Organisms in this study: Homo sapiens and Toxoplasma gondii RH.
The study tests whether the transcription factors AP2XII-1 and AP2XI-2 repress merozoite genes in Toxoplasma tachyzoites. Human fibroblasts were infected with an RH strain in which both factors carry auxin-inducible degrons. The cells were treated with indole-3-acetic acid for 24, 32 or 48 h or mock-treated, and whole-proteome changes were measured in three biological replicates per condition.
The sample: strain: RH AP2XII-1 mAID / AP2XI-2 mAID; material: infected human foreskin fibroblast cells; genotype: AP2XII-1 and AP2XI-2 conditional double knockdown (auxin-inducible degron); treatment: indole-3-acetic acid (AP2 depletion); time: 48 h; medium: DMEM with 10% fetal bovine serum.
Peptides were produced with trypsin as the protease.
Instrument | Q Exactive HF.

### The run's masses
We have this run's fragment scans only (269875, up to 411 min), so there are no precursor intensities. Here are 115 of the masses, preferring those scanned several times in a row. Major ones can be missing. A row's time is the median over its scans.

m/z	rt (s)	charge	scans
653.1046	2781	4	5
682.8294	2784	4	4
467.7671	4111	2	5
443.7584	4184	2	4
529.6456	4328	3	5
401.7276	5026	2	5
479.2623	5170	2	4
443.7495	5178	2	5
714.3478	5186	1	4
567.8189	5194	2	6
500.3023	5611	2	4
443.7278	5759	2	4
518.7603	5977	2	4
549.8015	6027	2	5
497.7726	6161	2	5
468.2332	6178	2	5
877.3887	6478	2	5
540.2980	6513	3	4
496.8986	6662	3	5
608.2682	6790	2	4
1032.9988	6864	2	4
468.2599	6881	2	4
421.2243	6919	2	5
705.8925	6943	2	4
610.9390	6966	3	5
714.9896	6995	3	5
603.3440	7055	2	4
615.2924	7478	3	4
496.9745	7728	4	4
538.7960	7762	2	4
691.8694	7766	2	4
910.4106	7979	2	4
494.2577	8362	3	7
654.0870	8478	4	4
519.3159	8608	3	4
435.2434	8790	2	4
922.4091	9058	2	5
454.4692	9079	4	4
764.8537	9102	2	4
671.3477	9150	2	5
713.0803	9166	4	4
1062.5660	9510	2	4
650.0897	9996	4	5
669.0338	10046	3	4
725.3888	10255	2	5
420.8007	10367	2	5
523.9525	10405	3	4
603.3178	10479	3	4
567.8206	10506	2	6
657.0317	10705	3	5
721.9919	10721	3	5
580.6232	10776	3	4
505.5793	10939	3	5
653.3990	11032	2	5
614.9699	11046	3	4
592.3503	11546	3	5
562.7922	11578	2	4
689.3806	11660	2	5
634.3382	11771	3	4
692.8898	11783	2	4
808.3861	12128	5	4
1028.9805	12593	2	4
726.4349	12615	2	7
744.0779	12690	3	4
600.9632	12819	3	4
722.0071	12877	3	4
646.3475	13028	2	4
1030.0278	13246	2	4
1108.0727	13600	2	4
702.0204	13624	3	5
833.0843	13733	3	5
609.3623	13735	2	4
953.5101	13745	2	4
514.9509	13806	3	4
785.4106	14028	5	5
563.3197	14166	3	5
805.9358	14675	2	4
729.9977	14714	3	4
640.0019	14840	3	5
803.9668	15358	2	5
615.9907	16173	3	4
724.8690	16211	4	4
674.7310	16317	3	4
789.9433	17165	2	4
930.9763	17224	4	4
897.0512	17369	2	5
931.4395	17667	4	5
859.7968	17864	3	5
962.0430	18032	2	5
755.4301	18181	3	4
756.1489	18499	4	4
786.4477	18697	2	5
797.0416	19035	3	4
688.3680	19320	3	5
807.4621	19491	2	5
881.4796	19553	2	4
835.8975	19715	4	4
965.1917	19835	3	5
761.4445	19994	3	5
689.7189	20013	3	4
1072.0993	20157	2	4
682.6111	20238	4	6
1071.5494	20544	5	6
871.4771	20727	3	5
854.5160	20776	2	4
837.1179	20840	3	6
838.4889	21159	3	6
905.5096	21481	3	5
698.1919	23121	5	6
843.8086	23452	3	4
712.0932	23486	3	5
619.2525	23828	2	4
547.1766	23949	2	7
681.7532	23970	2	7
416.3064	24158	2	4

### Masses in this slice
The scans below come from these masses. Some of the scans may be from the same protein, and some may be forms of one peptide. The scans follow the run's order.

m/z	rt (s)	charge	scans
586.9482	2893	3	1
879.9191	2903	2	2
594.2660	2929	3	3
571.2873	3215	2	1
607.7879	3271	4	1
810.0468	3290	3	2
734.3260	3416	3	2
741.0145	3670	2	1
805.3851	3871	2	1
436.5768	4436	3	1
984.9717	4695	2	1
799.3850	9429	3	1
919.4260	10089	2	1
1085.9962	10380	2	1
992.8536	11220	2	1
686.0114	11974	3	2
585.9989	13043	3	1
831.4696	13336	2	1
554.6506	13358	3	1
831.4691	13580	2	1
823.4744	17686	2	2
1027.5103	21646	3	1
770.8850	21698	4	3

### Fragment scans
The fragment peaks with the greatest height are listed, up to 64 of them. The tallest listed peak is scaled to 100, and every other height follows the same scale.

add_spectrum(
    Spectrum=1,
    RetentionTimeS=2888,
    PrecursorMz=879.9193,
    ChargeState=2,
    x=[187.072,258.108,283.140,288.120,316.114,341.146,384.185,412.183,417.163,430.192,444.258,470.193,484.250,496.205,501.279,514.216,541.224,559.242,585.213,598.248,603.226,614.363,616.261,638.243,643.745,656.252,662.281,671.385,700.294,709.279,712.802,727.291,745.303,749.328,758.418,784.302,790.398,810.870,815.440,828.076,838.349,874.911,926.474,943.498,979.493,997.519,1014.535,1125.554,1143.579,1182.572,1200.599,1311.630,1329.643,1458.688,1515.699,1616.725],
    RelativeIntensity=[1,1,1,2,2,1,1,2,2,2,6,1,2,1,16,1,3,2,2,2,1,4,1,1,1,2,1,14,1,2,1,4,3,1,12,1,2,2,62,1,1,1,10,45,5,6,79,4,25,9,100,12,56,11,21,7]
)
First choice: AATGEEGEAQGSGLGPATR
Assignment confidence: 99%
Source protein: 40s ribosomal protein S14, putative (BN1205_049265, A0A125YXW4, Toxoplasma gondii)
Interpreted peaks: y4 444.258, y5 501.279, y6 614.363, y7 671.385, y8 758.418, y9 815.440, y10 943.498, y11 1014.535, y12 1143.579, y13 1200.599, y14 1329.643, y15 1458.688, y16 1515.699, b5 430.192, b6 559.242, b7 616.261, b8 745.303, y5-NH3 484.250, y10-NH3 926.474, y14-H2O 1311.630, b4-H2O 283.140, b5-H2O 412.183, b6-H2O 541.224, b7-H2O 598.248, b8-H2O 727.291, int GE 187.072, int GEA 258.108, int TGE 288.120, int GEE 316.114, int TGEE 417.163

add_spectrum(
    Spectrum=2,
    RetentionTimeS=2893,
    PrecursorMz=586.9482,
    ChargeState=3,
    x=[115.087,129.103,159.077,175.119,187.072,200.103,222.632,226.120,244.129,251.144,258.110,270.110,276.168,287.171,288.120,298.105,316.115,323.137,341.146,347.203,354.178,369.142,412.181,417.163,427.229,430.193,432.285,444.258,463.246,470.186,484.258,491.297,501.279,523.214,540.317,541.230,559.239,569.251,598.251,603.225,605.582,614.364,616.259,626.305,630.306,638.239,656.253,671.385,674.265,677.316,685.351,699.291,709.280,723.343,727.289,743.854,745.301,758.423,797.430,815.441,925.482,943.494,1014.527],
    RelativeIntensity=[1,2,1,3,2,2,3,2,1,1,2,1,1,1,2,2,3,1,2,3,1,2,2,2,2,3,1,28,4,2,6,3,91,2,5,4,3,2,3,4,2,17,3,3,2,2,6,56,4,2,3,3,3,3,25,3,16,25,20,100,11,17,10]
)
Same neutral mass as scan 1, in a different charge state and at about the same time. Shared peaks include scan 1's y4, y5, y6, y7, y8, y9, y10 and y11.
First choice: AATGEEGEAQGSGLGPATR
Assignment confidence: 99%
Source protein: 40s ribosomal protein S14, putative (BN1205_049265, A0A125YXW4, Toxoplasma gondii)
Interpreted peaks: y1 175.119, y2 276.168, y3 347.203, y4 444.258, y4(2+) 222.632, y5 501.279, y5(2+) 251.144, y6 614.364, y7 671.385, y8 758.423, y9 815.441, y10 943.494, y11 1014.527, b3 244.129, b5 430.193, b6 559.239, b7 616.259, b8 745.301, y4-NH3 427.229, y5-NH3 484.258, y9-H2O 797.430, y10-H2O 925.482, y10-H2O(2+) 463.246, b3-H2O 226.120, b5-H2O 412.181, b6-H2O 541.230, b7-H2O 598.251, b8-H2O 727.289, a2 115.087, int TG 159.077, int GE 187.072, int AQ 200.103, int GEA 258.110, int TGE-H2O 270.110, int TGE 288.120, int GEE-H2O 298.105, int GEE 316.115, int TGEE 417.163

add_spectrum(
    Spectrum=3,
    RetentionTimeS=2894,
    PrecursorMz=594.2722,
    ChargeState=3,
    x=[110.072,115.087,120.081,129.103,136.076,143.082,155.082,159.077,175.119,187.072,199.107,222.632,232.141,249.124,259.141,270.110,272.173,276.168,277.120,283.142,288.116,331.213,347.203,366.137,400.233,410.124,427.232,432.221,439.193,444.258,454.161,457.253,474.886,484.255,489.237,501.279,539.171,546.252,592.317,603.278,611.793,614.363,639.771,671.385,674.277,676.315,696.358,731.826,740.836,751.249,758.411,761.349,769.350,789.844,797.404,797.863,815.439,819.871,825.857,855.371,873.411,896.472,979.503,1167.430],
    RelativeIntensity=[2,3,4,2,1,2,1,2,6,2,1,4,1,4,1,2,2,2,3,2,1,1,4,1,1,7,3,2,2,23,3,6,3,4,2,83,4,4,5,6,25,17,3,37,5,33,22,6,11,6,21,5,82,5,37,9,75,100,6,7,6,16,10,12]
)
Against scan 1, this peptide measures about 21.97 Da heavier. The peaks in common include that scan's y4, y5, y6, y7, y8 and y9.
First choice: AATGEEGEAQGSGLGPATR + a sodium ion in place of a proton (+21.982 Da) (site open)
Assignment confidence: 90%
Source protein: 40s ribosomal protein S14, putative (BN1205_049265, A0A125YXW4, Toxoplasma gondii)
Interpreted peaks: y1 175.119, y2 276.168, y3 347.203, y4 444.258, y4(2+) 222.632, y5 501.279, y6 614.363, y7 671.385, y8 758.411, y9 815.439, y13(2+) 611.793, y14(2+) 676.315, y15(2+) 740.836, y16(2+) 769.350, y17(2+) 819.871, b2 143.082, y2-NH3 259.141, y4-NH3 427.232, y5-NH3 484.255, y13-NH3(2+) 603.278, y15-H2O(2+) 731.826, b4-H2O 283.142, a2 115.087, int GP 155.082, int TG 159.077, int GE 187.072

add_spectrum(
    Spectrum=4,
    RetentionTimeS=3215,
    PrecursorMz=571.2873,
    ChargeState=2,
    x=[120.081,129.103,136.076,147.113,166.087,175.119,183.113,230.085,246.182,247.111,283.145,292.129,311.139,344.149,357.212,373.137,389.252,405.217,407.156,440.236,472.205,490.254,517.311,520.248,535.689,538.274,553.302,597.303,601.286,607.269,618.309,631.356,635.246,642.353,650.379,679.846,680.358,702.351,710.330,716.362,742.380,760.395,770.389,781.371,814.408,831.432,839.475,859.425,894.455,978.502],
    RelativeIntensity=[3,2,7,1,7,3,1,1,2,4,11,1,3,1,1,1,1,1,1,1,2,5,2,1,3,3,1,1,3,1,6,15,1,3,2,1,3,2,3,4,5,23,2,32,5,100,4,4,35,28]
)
First choice: YFAENQTIR
Assignment confidence: 99%
Source protein: Inosine-5'-monophosphate dehydrogenase (Q4VRV8, Toxoplasma gondii)
Interpreted peaks: y1 175.119, y3 389.252, y4 517.311, y5 631.356, y6 760.395, y7 831.432, y8 978.502, b2 311.139, y6-H2O 742.380, y7-NH3 814.408, a2 283.145, imm. F 120.081, imm. Y 136.076

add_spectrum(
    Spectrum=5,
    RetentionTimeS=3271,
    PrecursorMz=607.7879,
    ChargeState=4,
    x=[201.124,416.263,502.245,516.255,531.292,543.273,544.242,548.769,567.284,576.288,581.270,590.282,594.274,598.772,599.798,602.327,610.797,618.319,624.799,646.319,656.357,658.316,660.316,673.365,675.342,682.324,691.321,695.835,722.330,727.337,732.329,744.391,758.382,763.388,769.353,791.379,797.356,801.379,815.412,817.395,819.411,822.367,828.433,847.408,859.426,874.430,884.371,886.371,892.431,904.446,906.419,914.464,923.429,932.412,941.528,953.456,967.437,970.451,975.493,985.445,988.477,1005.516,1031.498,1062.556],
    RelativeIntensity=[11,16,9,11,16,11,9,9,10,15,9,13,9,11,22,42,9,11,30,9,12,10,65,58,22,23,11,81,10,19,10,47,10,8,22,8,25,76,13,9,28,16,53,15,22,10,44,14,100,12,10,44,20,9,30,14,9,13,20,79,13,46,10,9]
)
First choice: VKADRDESSPYAAM(ox)M(ox)AAADVAAR
Assignment confidence: 99%
Source protein: 40s ribosomal protein S14, putative (BN1205_049265, A0A125YXW4, Toxoplasma gondii)
Interpreted peaks: y4 416.263, y5 531.292, y6 602.327, y7 673.365, b9 988.477, b11(2+) 624.799, b12(2+) 660.316, b13(2+) 695.835, b14(2+) 769.353

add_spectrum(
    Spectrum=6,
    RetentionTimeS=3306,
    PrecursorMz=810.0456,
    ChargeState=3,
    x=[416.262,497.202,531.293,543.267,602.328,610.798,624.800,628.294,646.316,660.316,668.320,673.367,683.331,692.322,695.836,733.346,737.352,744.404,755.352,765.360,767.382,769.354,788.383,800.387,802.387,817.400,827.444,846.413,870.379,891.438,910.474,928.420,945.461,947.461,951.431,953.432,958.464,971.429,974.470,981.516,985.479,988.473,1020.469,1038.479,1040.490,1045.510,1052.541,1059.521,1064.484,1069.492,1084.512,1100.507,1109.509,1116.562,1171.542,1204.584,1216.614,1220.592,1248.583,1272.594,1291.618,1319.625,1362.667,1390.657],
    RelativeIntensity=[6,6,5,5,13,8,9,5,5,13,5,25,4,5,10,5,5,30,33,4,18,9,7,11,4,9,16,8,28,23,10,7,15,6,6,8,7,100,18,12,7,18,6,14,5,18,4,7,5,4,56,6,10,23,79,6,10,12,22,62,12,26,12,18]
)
The same neutral mass as scan 5, in a different charge state. The peaks in common include scan 5's b11(2+), b12(2+), b13(2+), b14(2+), y4, y5, y6 and y7.
First choice: VKADRDESSPYAAM(ox)M(ox)AAADVAAR
Assignment confidence: 99%
Source protein: 40s ribosomal protein S14, putative (BN1205_049265, A0A125YXW4, Toxoplasma gondii)
Interpreted peaks: y4 416.262, y5 531.293, y6 602.328, y7 673.367, y8 744.404, y9 891.438, y10 1038.479, y11 1109.509, b9 988.473, b10(2+) 543.267, b11 1248.583, b11(2+) 624.800, b12 1319.625, b12(2+) 660.316, b13 1390.657, b13(2+) 695.836, b14(2+) 769.354, y9-CH4SO 827.444, y10-CH4SO 974.470, y10-H2O 1020.469, y11-CH4SO 1045.510, y15-H2O(2+) 755.352, a11 1220.592, a13 1362.667
Probably mixed in: DTQTSITDSC(cam)AVYR, charge 2, m/z 808.87; its peaks: y5 668.320, y7 870.379, y8 971.429, y9 1084.512, y10 1171.542, y11 1272.594

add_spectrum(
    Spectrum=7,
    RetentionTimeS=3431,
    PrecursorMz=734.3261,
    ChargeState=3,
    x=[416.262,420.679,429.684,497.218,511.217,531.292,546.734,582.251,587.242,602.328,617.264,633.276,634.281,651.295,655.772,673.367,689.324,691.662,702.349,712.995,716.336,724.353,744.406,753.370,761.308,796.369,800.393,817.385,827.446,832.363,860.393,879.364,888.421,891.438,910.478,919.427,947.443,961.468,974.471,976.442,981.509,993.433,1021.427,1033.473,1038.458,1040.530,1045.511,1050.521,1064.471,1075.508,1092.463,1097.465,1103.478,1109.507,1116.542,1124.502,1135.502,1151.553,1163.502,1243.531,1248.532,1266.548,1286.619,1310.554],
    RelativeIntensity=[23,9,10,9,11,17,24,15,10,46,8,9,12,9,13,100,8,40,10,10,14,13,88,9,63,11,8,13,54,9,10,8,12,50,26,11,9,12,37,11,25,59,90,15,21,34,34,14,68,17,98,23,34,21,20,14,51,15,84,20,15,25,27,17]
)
Relative to scan 6, this peptide measures about 227.16 Da lighter. The peaks in common include scan 6's y4, y5, y6, y7, y8, y9 and y11. Moved by the same mass, divided by the ion's charge: that scan's b9 to 761.308 (b7 here), b10(2+) to 429.684 (b8(2+) here), b11 to 1021.427 (b9 here), b11(2+) to 511.217 (b9(2+) here), b12 to 1092.463 (b10 here).
First choice: ADRDESSPYAAM(ox)M(ox)AAADVAAR
Assignment confidence: 99%
Source protein: 40s ribosomal protein S14, putative (BN1205_049265, A0A125YXW4, Toxoplasma gondii)
Interpreted peaks: y4 416.262, y5 531.292, y6 602.328, y7 673.367, y8 744.406, y9 891.438, y11 1109.507, b5 587.242, b7 761.308, b8(2+) 429.684, b9 1021.427, b9(2+) 511.217, b10 1092.463, b10(2+) 546.734, b11 1163.502, b11(2+) 582.251, b12(2+) 655.772, y9-CH4SO 827.446, y10-CH4SO 974.471, y11-CH4SO 1045.511, b8-H2O(2+) 420.679, a9 993.433, a10 1064.471, a11 1135.502, precursor-CH4SO(3+) 712.995

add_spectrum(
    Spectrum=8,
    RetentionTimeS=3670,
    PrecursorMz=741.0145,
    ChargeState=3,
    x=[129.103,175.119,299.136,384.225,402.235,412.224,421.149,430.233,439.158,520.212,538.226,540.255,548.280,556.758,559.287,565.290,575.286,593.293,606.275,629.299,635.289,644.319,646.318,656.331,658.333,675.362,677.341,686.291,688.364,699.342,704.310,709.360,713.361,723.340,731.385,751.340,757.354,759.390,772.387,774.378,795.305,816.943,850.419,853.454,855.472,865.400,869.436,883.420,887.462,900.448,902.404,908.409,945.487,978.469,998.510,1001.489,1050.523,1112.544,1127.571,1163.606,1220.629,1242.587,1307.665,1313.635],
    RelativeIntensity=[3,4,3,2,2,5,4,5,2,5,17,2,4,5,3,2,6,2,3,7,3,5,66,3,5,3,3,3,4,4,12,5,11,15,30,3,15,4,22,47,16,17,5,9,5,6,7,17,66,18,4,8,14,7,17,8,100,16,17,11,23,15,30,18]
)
First choice: EHGDVPC(cam)IADGGIQNSGHVMK
Assignment confidence: 99%
Source protein: Inosine-5'-monophosphate dehydrogenase (Q4VRV8, Toxoplasma gondii)
Interpreted peaks: y6 658.333, y7 772.387, y8 900.448, y11 1127.571, y12 1242.587, y13 1313.635, b4 439.158, b5 538.226, b6 635.289, b7 795.305, b8 908.409, y1-H2O 129.103, y8-NH3 883.420, b4-H2O 421.149, b5-H2O 520.212
Probably mixed in: TASGLYLQPTGSER, charge 2, m/z 740.38; its peaks: y1 175.119, b5 430.233, b6 593.293, y6 646.318, y7 774.378, y8 887.462, y9 1050.523, y10 1163.606, y11 1220.629, y12 1307.665

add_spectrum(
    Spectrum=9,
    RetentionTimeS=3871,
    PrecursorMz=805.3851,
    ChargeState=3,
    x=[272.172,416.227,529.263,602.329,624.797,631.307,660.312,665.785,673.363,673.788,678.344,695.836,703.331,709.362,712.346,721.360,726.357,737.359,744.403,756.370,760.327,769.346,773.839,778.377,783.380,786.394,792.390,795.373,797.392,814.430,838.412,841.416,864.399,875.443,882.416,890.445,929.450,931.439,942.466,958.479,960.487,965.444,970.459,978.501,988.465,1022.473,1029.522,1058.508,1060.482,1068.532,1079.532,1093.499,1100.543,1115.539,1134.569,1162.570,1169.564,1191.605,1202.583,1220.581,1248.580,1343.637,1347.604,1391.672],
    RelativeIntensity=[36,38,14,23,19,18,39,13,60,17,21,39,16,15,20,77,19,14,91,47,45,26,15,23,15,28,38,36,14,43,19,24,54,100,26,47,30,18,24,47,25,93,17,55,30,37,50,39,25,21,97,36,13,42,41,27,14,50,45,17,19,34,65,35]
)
First choice: VKADRDESSPYAAM(ox)MAAADVAAR picked at isotope +2
Assignment confidence: 90%
Source protein: 40s ribosomal protein S14, putative (BN1205_049265, A0A125YXW4, Toxoplasma gondii)
Interpreted peaks: y6 602.329, y7 673.363, y8 744.403, y9 875.443, y10 1022.473, y11 1093.499, y17(2+) 864.399, b9 988.465, b11 1248.580, b11(2+) 624.797, b12(2+) 660.312, b13(2+) 695.836, b14(2+) 769.346, y10-CH4SO 958.479, y11-CH4SO 1029.522, b7-NH3 797.392, b9-H2O 970.459, precursor-CH4SO(3+) 783.380

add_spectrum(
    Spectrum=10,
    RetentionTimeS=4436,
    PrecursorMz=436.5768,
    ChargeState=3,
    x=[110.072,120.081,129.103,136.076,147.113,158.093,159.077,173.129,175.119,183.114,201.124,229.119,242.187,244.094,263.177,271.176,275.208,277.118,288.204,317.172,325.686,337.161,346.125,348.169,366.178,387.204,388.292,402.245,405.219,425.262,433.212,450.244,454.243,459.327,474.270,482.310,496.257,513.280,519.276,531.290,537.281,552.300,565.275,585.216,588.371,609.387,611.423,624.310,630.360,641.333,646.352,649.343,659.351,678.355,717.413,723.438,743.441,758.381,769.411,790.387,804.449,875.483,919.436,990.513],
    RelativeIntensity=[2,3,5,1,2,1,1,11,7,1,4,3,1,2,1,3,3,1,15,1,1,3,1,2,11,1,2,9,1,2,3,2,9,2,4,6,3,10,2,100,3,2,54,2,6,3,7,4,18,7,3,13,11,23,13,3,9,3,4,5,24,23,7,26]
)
First choice: DLHAQLVGGELR
Assignment confidence: 99%
Source protein: Inosine-5'-monophosphate dehydrogenase (Q4VRV8, Toxoplasma gondii)
Interpreted peaks: y1 175.119, y2 288.204, y4 474.270, y5 531.290, y6 630.360, y7 743.441, b2 229.119, b3 366.178, b5 565.275, b6 678.355, y1-NH3 158.093, y2-NH3 271.176, y5-H2O 513.280, b3-H2O 348.169, a2 201.124, a5 537.281, int GGE 244.094, int HAQ 337.161, int LHAQ 450.244, imm. H 110.072
Probably mixed in: SLLDASEEAIKK, charge 3, m/z 435.24; its peaks: y1 147.113, y2 275.208, y3 388.292, y4 459.327, y5 588.371, y6 717.413, y7 804.449, y8 875.483, y9 990.513

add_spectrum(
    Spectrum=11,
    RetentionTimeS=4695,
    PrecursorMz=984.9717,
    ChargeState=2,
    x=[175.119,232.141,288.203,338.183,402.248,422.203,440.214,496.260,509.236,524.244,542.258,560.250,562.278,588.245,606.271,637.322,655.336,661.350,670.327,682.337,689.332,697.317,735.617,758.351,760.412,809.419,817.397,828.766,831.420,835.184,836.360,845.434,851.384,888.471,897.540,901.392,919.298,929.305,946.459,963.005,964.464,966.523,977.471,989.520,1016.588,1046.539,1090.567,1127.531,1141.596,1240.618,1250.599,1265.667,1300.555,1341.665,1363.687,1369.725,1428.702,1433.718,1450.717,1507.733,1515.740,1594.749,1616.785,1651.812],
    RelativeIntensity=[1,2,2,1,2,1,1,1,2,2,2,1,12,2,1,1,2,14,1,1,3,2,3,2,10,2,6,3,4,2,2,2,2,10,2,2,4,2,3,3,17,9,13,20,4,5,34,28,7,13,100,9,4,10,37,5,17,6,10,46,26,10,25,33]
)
First choice: IGM(ox)GSGSIC(cam)TTQVVC(cam)AVGR
Assignment confidence: 99%
Source protein: Inosine-5'-monophosphate dehydrogenase (Q4VRV8, Toxoplasma gondii)
Interpreted peaks: y1 175.119, y2 232.141, y4 402.248, y5 562.278, y6 661.350, y7 760.412, y8 888.471, y9 989.520, y10 1090.567, y11 1250.599, y12 1363.687, y12(2+) 682.337, y13 1450.717, y14 1507.733, y15 1594.749, y16 1651.812, y16-H2O(2+) 817.397, b7-CH4SO 542.258, b7-H2O 588.245

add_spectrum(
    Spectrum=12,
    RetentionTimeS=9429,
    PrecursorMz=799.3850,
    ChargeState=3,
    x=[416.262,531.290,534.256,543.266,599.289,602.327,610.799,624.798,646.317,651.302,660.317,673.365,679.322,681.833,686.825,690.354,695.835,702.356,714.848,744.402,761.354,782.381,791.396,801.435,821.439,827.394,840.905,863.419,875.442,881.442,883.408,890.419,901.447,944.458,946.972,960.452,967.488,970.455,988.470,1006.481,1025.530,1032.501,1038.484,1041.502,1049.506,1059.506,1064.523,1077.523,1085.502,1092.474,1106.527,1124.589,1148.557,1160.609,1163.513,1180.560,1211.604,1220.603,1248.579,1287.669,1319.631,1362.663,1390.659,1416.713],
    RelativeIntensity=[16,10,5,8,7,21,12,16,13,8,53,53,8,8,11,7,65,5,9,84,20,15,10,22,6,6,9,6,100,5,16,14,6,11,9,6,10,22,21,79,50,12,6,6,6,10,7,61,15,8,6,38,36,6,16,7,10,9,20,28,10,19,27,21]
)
Compared with scan 6, this peptide measures about 31.98 Da lighter. The peaks in common include that scan's b12(2+), b13, b13(2+), y4, y5, y6, y7 and y8. Shifted by that mass: scan 6's y10 to 1006.481, y11 to 1077.523.
First choice: VKADRDESSPYAAMMAAADVAAR
Assignment confidence: 99%
Source protein: 40s ribosomal protein S14, putative (BN1205_049265, A0A125YXW4, Toxoplasma gondii)
Interpreted peaks: y4 416.262, y5 531.290, y6 602.327, y7 673.365, y8 744.402, y9 875.442, y10 1006.481, y11 1077.523, y12 1148.557, b8 901.447, b9 988.470, b10(2+) 543.266, b11 1248.579, b11(2+) 624.798, b12 1319.631, b12(2+) 660.317, b13 1390.659, b13(2+) 695.835, b14(2+) 761.354, y11-H2O 1059.506, b9-H2O 970.455, b10-H2O(2+) 534.256, b13-H2O(2+) 686.825, a13 1362.663

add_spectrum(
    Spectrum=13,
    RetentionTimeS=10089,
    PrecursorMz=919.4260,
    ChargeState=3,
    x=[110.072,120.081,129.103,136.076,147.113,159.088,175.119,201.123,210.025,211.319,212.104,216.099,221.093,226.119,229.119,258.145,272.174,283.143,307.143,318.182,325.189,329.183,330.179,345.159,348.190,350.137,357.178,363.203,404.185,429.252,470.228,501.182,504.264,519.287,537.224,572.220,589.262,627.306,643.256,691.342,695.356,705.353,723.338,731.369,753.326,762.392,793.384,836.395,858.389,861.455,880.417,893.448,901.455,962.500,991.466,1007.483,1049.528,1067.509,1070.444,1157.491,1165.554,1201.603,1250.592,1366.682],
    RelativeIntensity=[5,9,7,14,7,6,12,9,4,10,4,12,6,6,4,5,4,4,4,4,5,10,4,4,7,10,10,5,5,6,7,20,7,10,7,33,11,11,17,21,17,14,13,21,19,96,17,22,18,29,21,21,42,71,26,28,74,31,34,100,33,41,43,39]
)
First choice: no reliable match

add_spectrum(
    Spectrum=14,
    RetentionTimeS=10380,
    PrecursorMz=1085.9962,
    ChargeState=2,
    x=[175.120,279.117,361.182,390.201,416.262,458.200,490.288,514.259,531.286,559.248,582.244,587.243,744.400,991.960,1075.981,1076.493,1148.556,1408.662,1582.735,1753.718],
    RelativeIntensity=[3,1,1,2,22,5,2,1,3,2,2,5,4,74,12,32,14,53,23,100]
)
First choice: ADRDESSPYAAMMAAADVAAR picked at isotope +2
Assignment confidence: 99%
Source protein: 40s ribosomal protein S14, putative (BN1205_049265, A0A125YXW4, Toxoplasma gondii)
Interpreted peaks: y1 175.120, y4 416.262, y5 531.286, y8 744.400, y12 1148.556, y14 1408.662, y16 1582.735, y19(2+) 991.960, b4 458.200, b5 587.243, b17 1753.718, y5-NH3 514.259, a5 559.248, precursor-H2O(2+) 1075.981

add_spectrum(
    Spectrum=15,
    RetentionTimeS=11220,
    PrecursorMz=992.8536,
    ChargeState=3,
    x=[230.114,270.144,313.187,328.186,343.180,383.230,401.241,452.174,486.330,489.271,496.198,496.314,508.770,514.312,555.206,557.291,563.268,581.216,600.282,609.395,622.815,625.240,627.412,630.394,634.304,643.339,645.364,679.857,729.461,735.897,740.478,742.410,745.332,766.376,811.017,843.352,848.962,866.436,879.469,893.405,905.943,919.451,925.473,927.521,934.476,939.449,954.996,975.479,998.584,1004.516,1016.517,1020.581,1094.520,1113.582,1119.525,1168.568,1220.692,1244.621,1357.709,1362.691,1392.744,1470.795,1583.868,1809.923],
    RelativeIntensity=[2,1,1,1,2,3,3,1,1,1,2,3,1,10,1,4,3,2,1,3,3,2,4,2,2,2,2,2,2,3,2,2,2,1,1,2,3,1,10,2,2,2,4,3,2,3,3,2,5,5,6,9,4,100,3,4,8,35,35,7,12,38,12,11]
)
First choice: ALQEAGADVLVVDSSQGDSIYQVDLVKR picked at isotope +1
Assignment confidence: 90%
Source protein: Inosine-5'-monophosphate dehydrogenase (Q4VRV8, Toxoplasma gondii)
Interpreted peaks: y5 630.394, y6 729.461, y8 1020.581, y10 1220.692, y12 1392.744, y16 1809.923, y17(2+) 954.996, y18(2+) 1004.516, b3 313.187

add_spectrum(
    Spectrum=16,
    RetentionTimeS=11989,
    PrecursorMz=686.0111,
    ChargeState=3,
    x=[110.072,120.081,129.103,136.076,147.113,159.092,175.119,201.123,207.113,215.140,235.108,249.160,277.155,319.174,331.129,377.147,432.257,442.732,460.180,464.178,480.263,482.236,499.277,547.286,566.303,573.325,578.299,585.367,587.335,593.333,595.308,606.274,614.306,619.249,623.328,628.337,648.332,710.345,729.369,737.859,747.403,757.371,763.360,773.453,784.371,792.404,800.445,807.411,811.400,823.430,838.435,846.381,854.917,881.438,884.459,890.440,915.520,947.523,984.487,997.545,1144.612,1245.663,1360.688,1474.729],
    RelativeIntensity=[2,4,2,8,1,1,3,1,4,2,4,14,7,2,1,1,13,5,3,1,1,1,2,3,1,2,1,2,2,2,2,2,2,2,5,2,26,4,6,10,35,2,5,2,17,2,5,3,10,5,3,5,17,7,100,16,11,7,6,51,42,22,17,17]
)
First choice: IYASFNDTFIHVTDLSGR
Assignment confidence: 99%
Source protein: 40s ribosomal protein S14, putative (BN1205_049265, A0A125YXW4, Toxoplasma gondii)
Interpreted peaks: y1 175.119, y3 319.174, y4 432.257, y5 547.286, y6 648.332, y7 747.403, y8 884.459, y8(2+) 442.732, y9 997.545, y9(2+) 499.277, y10 1144.612, y11 1245.663, y11(2+) 623.328, y12 1360.688, y13 1474.729, y13(2+) 737.859, y14(2+) 811.400, y15(2+) 854.917, y16(2+) 890.440, b2 277.155, y16-H2O(2+) 881.438, a2 249.160, int VT 201.123, int YA-CO 207.113, int YA 235.108, int FND 377.147, int SFND 464.178, imm. H 110.072, imm. F 120.081, imm. Y 136.076

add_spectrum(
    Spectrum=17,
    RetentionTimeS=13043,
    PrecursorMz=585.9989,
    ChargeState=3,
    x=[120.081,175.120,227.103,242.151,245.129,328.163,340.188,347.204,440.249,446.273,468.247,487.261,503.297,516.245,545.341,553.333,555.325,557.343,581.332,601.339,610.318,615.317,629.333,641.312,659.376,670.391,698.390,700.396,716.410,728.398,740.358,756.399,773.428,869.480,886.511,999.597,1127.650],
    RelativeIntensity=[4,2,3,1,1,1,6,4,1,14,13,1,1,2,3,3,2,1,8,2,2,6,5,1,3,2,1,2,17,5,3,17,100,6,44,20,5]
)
First choice: AAFPELQIIGGNVVTAR
Assignment confidence: 99%
Source protein: Inosine-5'-monophosphate dehydrogenase (Q4VRV8, Toxoplasma gondii)
Interpreted peaks: y1 175.120, y3 347.204, y4 446.273, y5 545.341, y7 716.410, y8 773.428, y9 886.511, y10 999.597, y11 1127.650, b5 516.245, b6 629.333, y7-H2O 698.390, y8-NH3 756.399, y9-NH3 869.480, y11-H2O(2+) 555.325, b7-NH3 740.358, a6 601.339, int PE 227.103, int LQ 242.151, int FP 245.129, int GGNV 328.163, int PEL 340.188, int PELQ 468.247, int PELQI 581.332, imm. F 120.081

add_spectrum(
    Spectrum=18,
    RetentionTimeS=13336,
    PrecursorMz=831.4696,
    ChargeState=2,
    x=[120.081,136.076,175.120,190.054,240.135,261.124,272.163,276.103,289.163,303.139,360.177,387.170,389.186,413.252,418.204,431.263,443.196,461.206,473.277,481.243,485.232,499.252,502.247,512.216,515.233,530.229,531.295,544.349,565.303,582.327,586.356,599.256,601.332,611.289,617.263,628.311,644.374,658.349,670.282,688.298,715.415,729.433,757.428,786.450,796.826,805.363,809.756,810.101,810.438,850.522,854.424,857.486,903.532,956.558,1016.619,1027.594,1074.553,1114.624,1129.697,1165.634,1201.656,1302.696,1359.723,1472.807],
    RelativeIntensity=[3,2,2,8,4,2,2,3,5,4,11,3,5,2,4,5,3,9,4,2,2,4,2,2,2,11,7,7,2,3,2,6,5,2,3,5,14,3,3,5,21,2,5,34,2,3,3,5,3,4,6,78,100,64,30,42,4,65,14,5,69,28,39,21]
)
First choice: GTVM(ox)QLIPYVIQGVK
Assignment confidence: 90%
Source protein: Inosine-5'-monophosphate dehydrogenase (Q4VRV8, Toxoplasma gondii)
Interpreted peaks: y4 431.263, y5 544.349, y8 903.532, y9 1016.619, y10 1129.697, b12 1359.723, y4-H2O 413.252, b3-H2O 240.135, b4-H2O 387.170, b5-H2O 515.233, b6-CH4SO 582.327, b6-H2O 628.311, int M(ox)QL 389.186, int IPYV 473.277, int PYVIQ 601.332, imm. Y 136.076

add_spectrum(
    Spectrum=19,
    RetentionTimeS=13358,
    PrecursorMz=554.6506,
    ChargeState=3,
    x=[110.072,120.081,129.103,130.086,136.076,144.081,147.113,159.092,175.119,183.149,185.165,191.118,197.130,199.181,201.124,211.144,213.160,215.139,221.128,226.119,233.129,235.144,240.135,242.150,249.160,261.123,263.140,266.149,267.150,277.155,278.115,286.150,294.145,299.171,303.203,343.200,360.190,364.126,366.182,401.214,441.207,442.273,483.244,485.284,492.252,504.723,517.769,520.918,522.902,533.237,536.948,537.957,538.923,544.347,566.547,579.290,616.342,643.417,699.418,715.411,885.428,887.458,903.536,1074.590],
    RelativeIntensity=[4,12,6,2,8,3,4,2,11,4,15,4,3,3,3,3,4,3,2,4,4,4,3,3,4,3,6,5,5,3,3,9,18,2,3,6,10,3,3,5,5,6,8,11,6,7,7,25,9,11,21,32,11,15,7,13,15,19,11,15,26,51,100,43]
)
First choice: GTVM(ox)QLIPYVIQGVK
Assignment confidence: 90%
Source protein: Inosine-5'-monophosphate dehydrogenase (Q4VRV8, Toxoplasma gondii)
Interpreted peaks: y1 147.113, y3 303.203, y5 544.347, y6 643.417, y8 903.536, b5 533.237, y1-H2O 129.103, y1-NH3 130.086, b3-H2O 240.135, int IQG 299.171, int PYV 360.190, imm. Y 136.076

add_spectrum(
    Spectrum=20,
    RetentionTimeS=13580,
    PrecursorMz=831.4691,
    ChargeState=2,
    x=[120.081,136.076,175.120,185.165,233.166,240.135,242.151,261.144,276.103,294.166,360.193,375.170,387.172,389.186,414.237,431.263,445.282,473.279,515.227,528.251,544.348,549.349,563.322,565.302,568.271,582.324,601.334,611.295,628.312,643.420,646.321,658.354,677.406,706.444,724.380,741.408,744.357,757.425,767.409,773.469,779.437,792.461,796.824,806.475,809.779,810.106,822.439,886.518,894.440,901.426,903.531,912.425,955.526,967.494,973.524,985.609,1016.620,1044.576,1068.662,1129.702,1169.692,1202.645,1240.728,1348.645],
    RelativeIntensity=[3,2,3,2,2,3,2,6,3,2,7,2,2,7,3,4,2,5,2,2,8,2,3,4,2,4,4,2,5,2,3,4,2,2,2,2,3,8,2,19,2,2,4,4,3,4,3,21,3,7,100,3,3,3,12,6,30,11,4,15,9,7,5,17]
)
The same precursor as scan 18, but 4 min later. Shared peaks include that scan's y4, y5, y8, y9 and y10.
First choice: GTVM(ox)QLIPYVIQGVK
Assignment confidence: 99%
Source protein: Inosine-5'-monophosphate dehydrogenase (Q4VRV8, Toxoplasma gondii)
Interpreted peaks: y4 431.263, y5 544.348, y6 643.420, y7 806.475, y8 903.531, y9 1016.620, y10 1129.702, b6 646.321, y4-NH3 414.237, y8-NH3 886.518, y11-NH3 1240.728, b3-H2O 240.135, b4-H2O 387.172, b5-H2O 515.227, b6-CH4SO 582.324, b6-H2O 628.312, b7-H2O 741.408, b8-CH4SO 792.461, b9-CH4SO 955.526, int QL 242.151, int M(ox)Q 276.103, int PYV 360.193, int VM(ox)Q 375.170, int M(ox)QL 389.186, int IPYV 473.279, int PYVIQ 601.334, int PYVIQG 658.354, imm. Y 136.076

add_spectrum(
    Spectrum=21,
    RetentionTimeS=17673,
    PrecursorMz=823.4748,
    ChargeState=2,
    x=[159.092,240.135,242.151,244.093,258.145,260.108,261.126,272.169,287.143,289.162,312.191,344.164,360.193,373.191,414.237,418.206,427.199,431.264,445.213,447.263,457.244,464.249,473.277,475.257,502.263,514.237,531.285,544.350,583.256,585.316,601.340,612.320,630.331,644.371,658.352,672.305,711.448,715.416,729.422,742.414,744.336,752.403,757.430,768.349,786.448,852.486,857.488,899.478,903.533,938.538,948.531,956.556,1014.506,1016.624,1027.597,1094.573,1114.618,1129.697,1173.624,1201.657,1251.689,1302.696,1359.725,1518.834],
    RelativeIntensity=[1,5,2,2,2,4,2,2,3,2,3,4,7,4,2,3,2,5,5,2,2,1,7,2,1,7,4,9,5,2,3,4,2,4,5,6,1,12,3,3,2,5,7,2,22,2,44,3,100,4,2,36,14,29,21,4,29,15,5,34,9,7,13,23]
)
Relative to scan 20, the neutral mass is about 15.99 Da lighter. Recurring here: that scan's y4, y5, y8, y9 and y10. Shifted by that mass: scan 20's b6 to 630.331.
First choice: GTVMQLIPYVIQGVK
Assignment confidence: 90%
Source protein: Inosine-5'-monophosphate dehydrogenase (Q4VRV8, Toxoplasma gondii)
Interpreted peaks: y4 431.264, y5 544.350, y8 903.533, y9 1016.624, y10 1129.697, b3 258.145, b6 630.331, y4-NH3 414.237, y14-NH3(2+) 786.448, b3-H2O 240.135, b6-H2O 612.320, int PYV 360.193, int MQL 373.191, int IPYV 473.277, int PYVIQ 601.340

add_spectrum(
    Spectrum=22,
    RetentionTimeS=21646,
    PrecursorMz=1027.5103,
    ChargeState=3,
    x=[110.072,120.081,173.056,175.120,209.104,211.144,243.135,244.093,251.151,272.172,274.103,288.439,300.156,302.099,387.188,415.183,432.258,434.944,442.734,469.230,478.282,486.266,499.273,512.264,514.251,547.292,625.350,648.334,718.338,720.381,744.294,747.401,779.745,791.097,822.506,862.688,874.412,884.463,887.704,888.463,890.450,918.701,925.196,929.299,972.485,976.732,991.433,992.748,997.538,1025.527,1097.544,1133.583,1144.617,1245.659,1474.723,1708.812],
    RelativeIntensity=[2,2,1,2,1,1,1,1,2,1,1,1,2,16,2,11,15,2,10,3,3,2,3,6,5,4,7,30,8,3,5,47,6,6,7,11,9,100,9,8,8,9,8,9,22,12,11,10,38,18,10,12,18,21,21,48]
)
Compared with scan 16, the neutral mass is about 1024.50 Da heavier. Shared peaks include scan 16's y8, y8(2+), y9, y9(2+), y10, y11, y13 and y16(2+).
First choice: DGEIVFGVAHIYASFNDTFIHVTDLSGR
Assignment confidence: 99%
Source protein: 40s ribosomal protein S14, putative (BN1205_049265, A0A125YXW4, Toxoplasma gondii)
Interpreted peaks: y1 175.120, y4 432.258, y5 547.292, y6 648.334, y7 747.401, y8 884.463, y8(2+) 442.734, y9 997.538, y9(2+) 499.273, y10 1144.617, y11 1245.659, y13 1474.723, y15 1708.812, y16(2+) 890.450, b2 173.056, b3 302.099, b4 415.183, b5 514.251, b7 718.338, b9 888.463, a3 274.103, a4 387.188, int AH 209.104, int EI 243.135, int HI 251.151, int GEI 300.156, imm. H 110.072, imm. F 120.081

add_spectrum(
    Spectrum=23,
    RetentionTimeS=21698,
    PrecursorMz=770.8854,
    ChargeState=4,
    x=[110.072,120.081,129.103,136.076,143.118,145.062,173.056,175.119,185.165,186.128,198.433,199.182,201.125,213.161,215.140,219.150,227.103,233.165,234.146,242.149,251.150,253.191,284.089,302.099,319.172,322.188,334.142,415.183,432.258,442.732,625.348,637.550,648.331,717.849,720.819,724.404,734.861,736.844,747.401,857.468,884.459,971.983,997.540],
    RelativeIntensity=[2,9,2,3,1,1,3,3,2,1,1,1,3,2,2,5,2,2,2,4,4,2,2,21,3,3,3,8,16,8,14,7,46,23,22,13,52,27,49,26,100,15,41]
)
The same neutral mass as scan 22, at another charge. Recurring here: that scan's b4, y1, y4, y6, y7, y8, y8(2+) and y9.
First choice: DGEIVFGVAHIYASFNDTFIHVTDLSGR
Assignment confidence: 90%
Source protein: 40s ribosomal protein S14, putative (BN1205_049265, A0A125YXW4, Toxoplasma gondii)
Interpreted peaks: y1 175.119, y3 319.172, y4 432.258, y6 648.331, y7 747.401, y8 884.459, y8(2+) 442.732, y9 997.540, b2 173.056, b3 302.099, b4 415.183, b3-H2O 284.089, a2 145.062, int IV-CO 185.165, int VT 201.125, int IV 213.161, int HI 251.150, int AHI 322.188, imm. H 110.072, imm. F 120.081, imm. Y 136.076

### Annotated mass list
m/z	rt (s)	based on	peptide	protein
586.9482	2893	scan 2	AATGEEGEAQGSGLGPATR	40s ribosomal protein S14, putative (A0A125YXW4)
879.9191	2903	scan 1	AATGEEGEAQGSGLGPATR	40s ribosomal protein S14, putative (A0A125YXW4)
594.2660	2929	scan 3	AATGEEGEAQGSGLGPATR and a sodium ion in place of a proton (+21.982 Da), position not fixed by the fragments	40s ribosomal protein S14, putative (A0A125YXW4)
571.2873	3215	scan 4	YFAENQTIR	Inosine-5'-monophosphate dehydrogenase (Q4VRV8)
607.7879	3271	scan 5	VKADRDESSPYAAM(ox)M(ox)AAADVAAR	40s ribosomal protein S14, putative (A0A125YXW4)
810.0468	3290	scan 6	VKADRDESSPYAAM(ox)M(ox)AAADVAAR	40s ribosomal protein S14, putative (A0A125YXW4)
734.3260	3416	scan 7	ADRDESSPYAAM(ox)M(ox)AAADVAAR	40s ribosomal protein S14, putative (A0A125YXW4)
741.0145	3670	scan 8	EHGDVPC(cam)IADGGIQNSGHVMK	Inosine-5'-monophosphate dehydrogenase (Q4VRV8)
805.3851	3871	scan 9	VKADRDESSPYAAM(ox)MAAADVAAR picked at isotope +2	40s ribosomal protein S14, putative (A0A125YXW4)
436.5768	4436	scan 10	DLHAQLVGGELR	Inosine-5'-monophosphate dehydrogenase (Q4VRV8)
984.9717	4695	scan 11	IGM(ox)GSGSIC(cam)TTQVVC(cam)AVGR	Inosine-5'-monophosphate dehydrogenase (Q4VRV8)
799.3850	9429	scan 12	VKADRDESSPYAAMMAAADVAAR	40s ribosomal protein S14, putative (A0A125YXW4)
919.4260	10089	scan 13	unlabelled	-
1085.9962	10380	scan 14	ADRDESSPYAAMMAAADVAAR picked at isotope +2	40s ribosomal protein S14, putative (A0A125YXW4)
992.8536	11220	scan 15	ALQEAGADVLVVDSSQGDSIYQVDLVKR picked at isotope +1	Inosine-5'-monophosphate dehydrogenase (Q4VRV8)
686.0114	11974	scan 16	IYASFNDTFIHVTDLSGR	40s ribosomal protein S14, putative (A0A125YXW4)
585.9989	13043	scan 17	AAFPELQIIGGNVVTAR	Inosine-5'-monophosphate dehydrogenase (Q4VRV8)
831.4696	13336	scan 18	GTVM(ox)QLIPYVIQGVK	Inosine-5'-monophosphate dehydrogenase (Q4VRV8)
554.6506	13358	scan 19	GTVM(ox)QLIPYVIQGVK	Inosine-5'-monophosphate dehydrogenase (Q4VRV8)
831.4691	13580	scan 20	GTVM(ox)QLIPYVIQGVK	Inosine-5'-monophosphate dehydrogenase (Q4VRV8)
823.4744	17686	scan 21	GTVMQLIPYVIQGVK	Inosine-5'-monophosphate dehydrogenase (Q4VRV8)
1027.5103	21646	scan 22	DGEIVFGVAHIYASFNDTFIHVTDLSGR	40s ribosomal protein S14, putative (A0A125YXW4)
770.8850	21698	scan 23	DGEIVFGVAHIYASFNDTFIHVTDLSGR	40s ribosomal protein S14, putative (A0A125YXW4)

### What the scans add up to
- Scans 1, 2, 3, 5, 6, 7, 9, 12, 14, 16, 22 and 23: 5 peptides of 40s ribosomal protein S14, putative (BN1205_049265, A0A125YXW4, Toxoplasma gondii). These scans cover residues 9-55 and 67-89 of its 156 residues.
- Scans 4, 8, 10, 11, 15, 17, 18, 19, 20 and 21: 7 peptides of Inosine-5'-monophosphate dehydrogenase (Q4VRV8, Toxoplasma gondii). These scans cover residues 246-273, 276-292, 307-325, 340-360, 466-474, 487-501 and 514-525 of its 551 residues.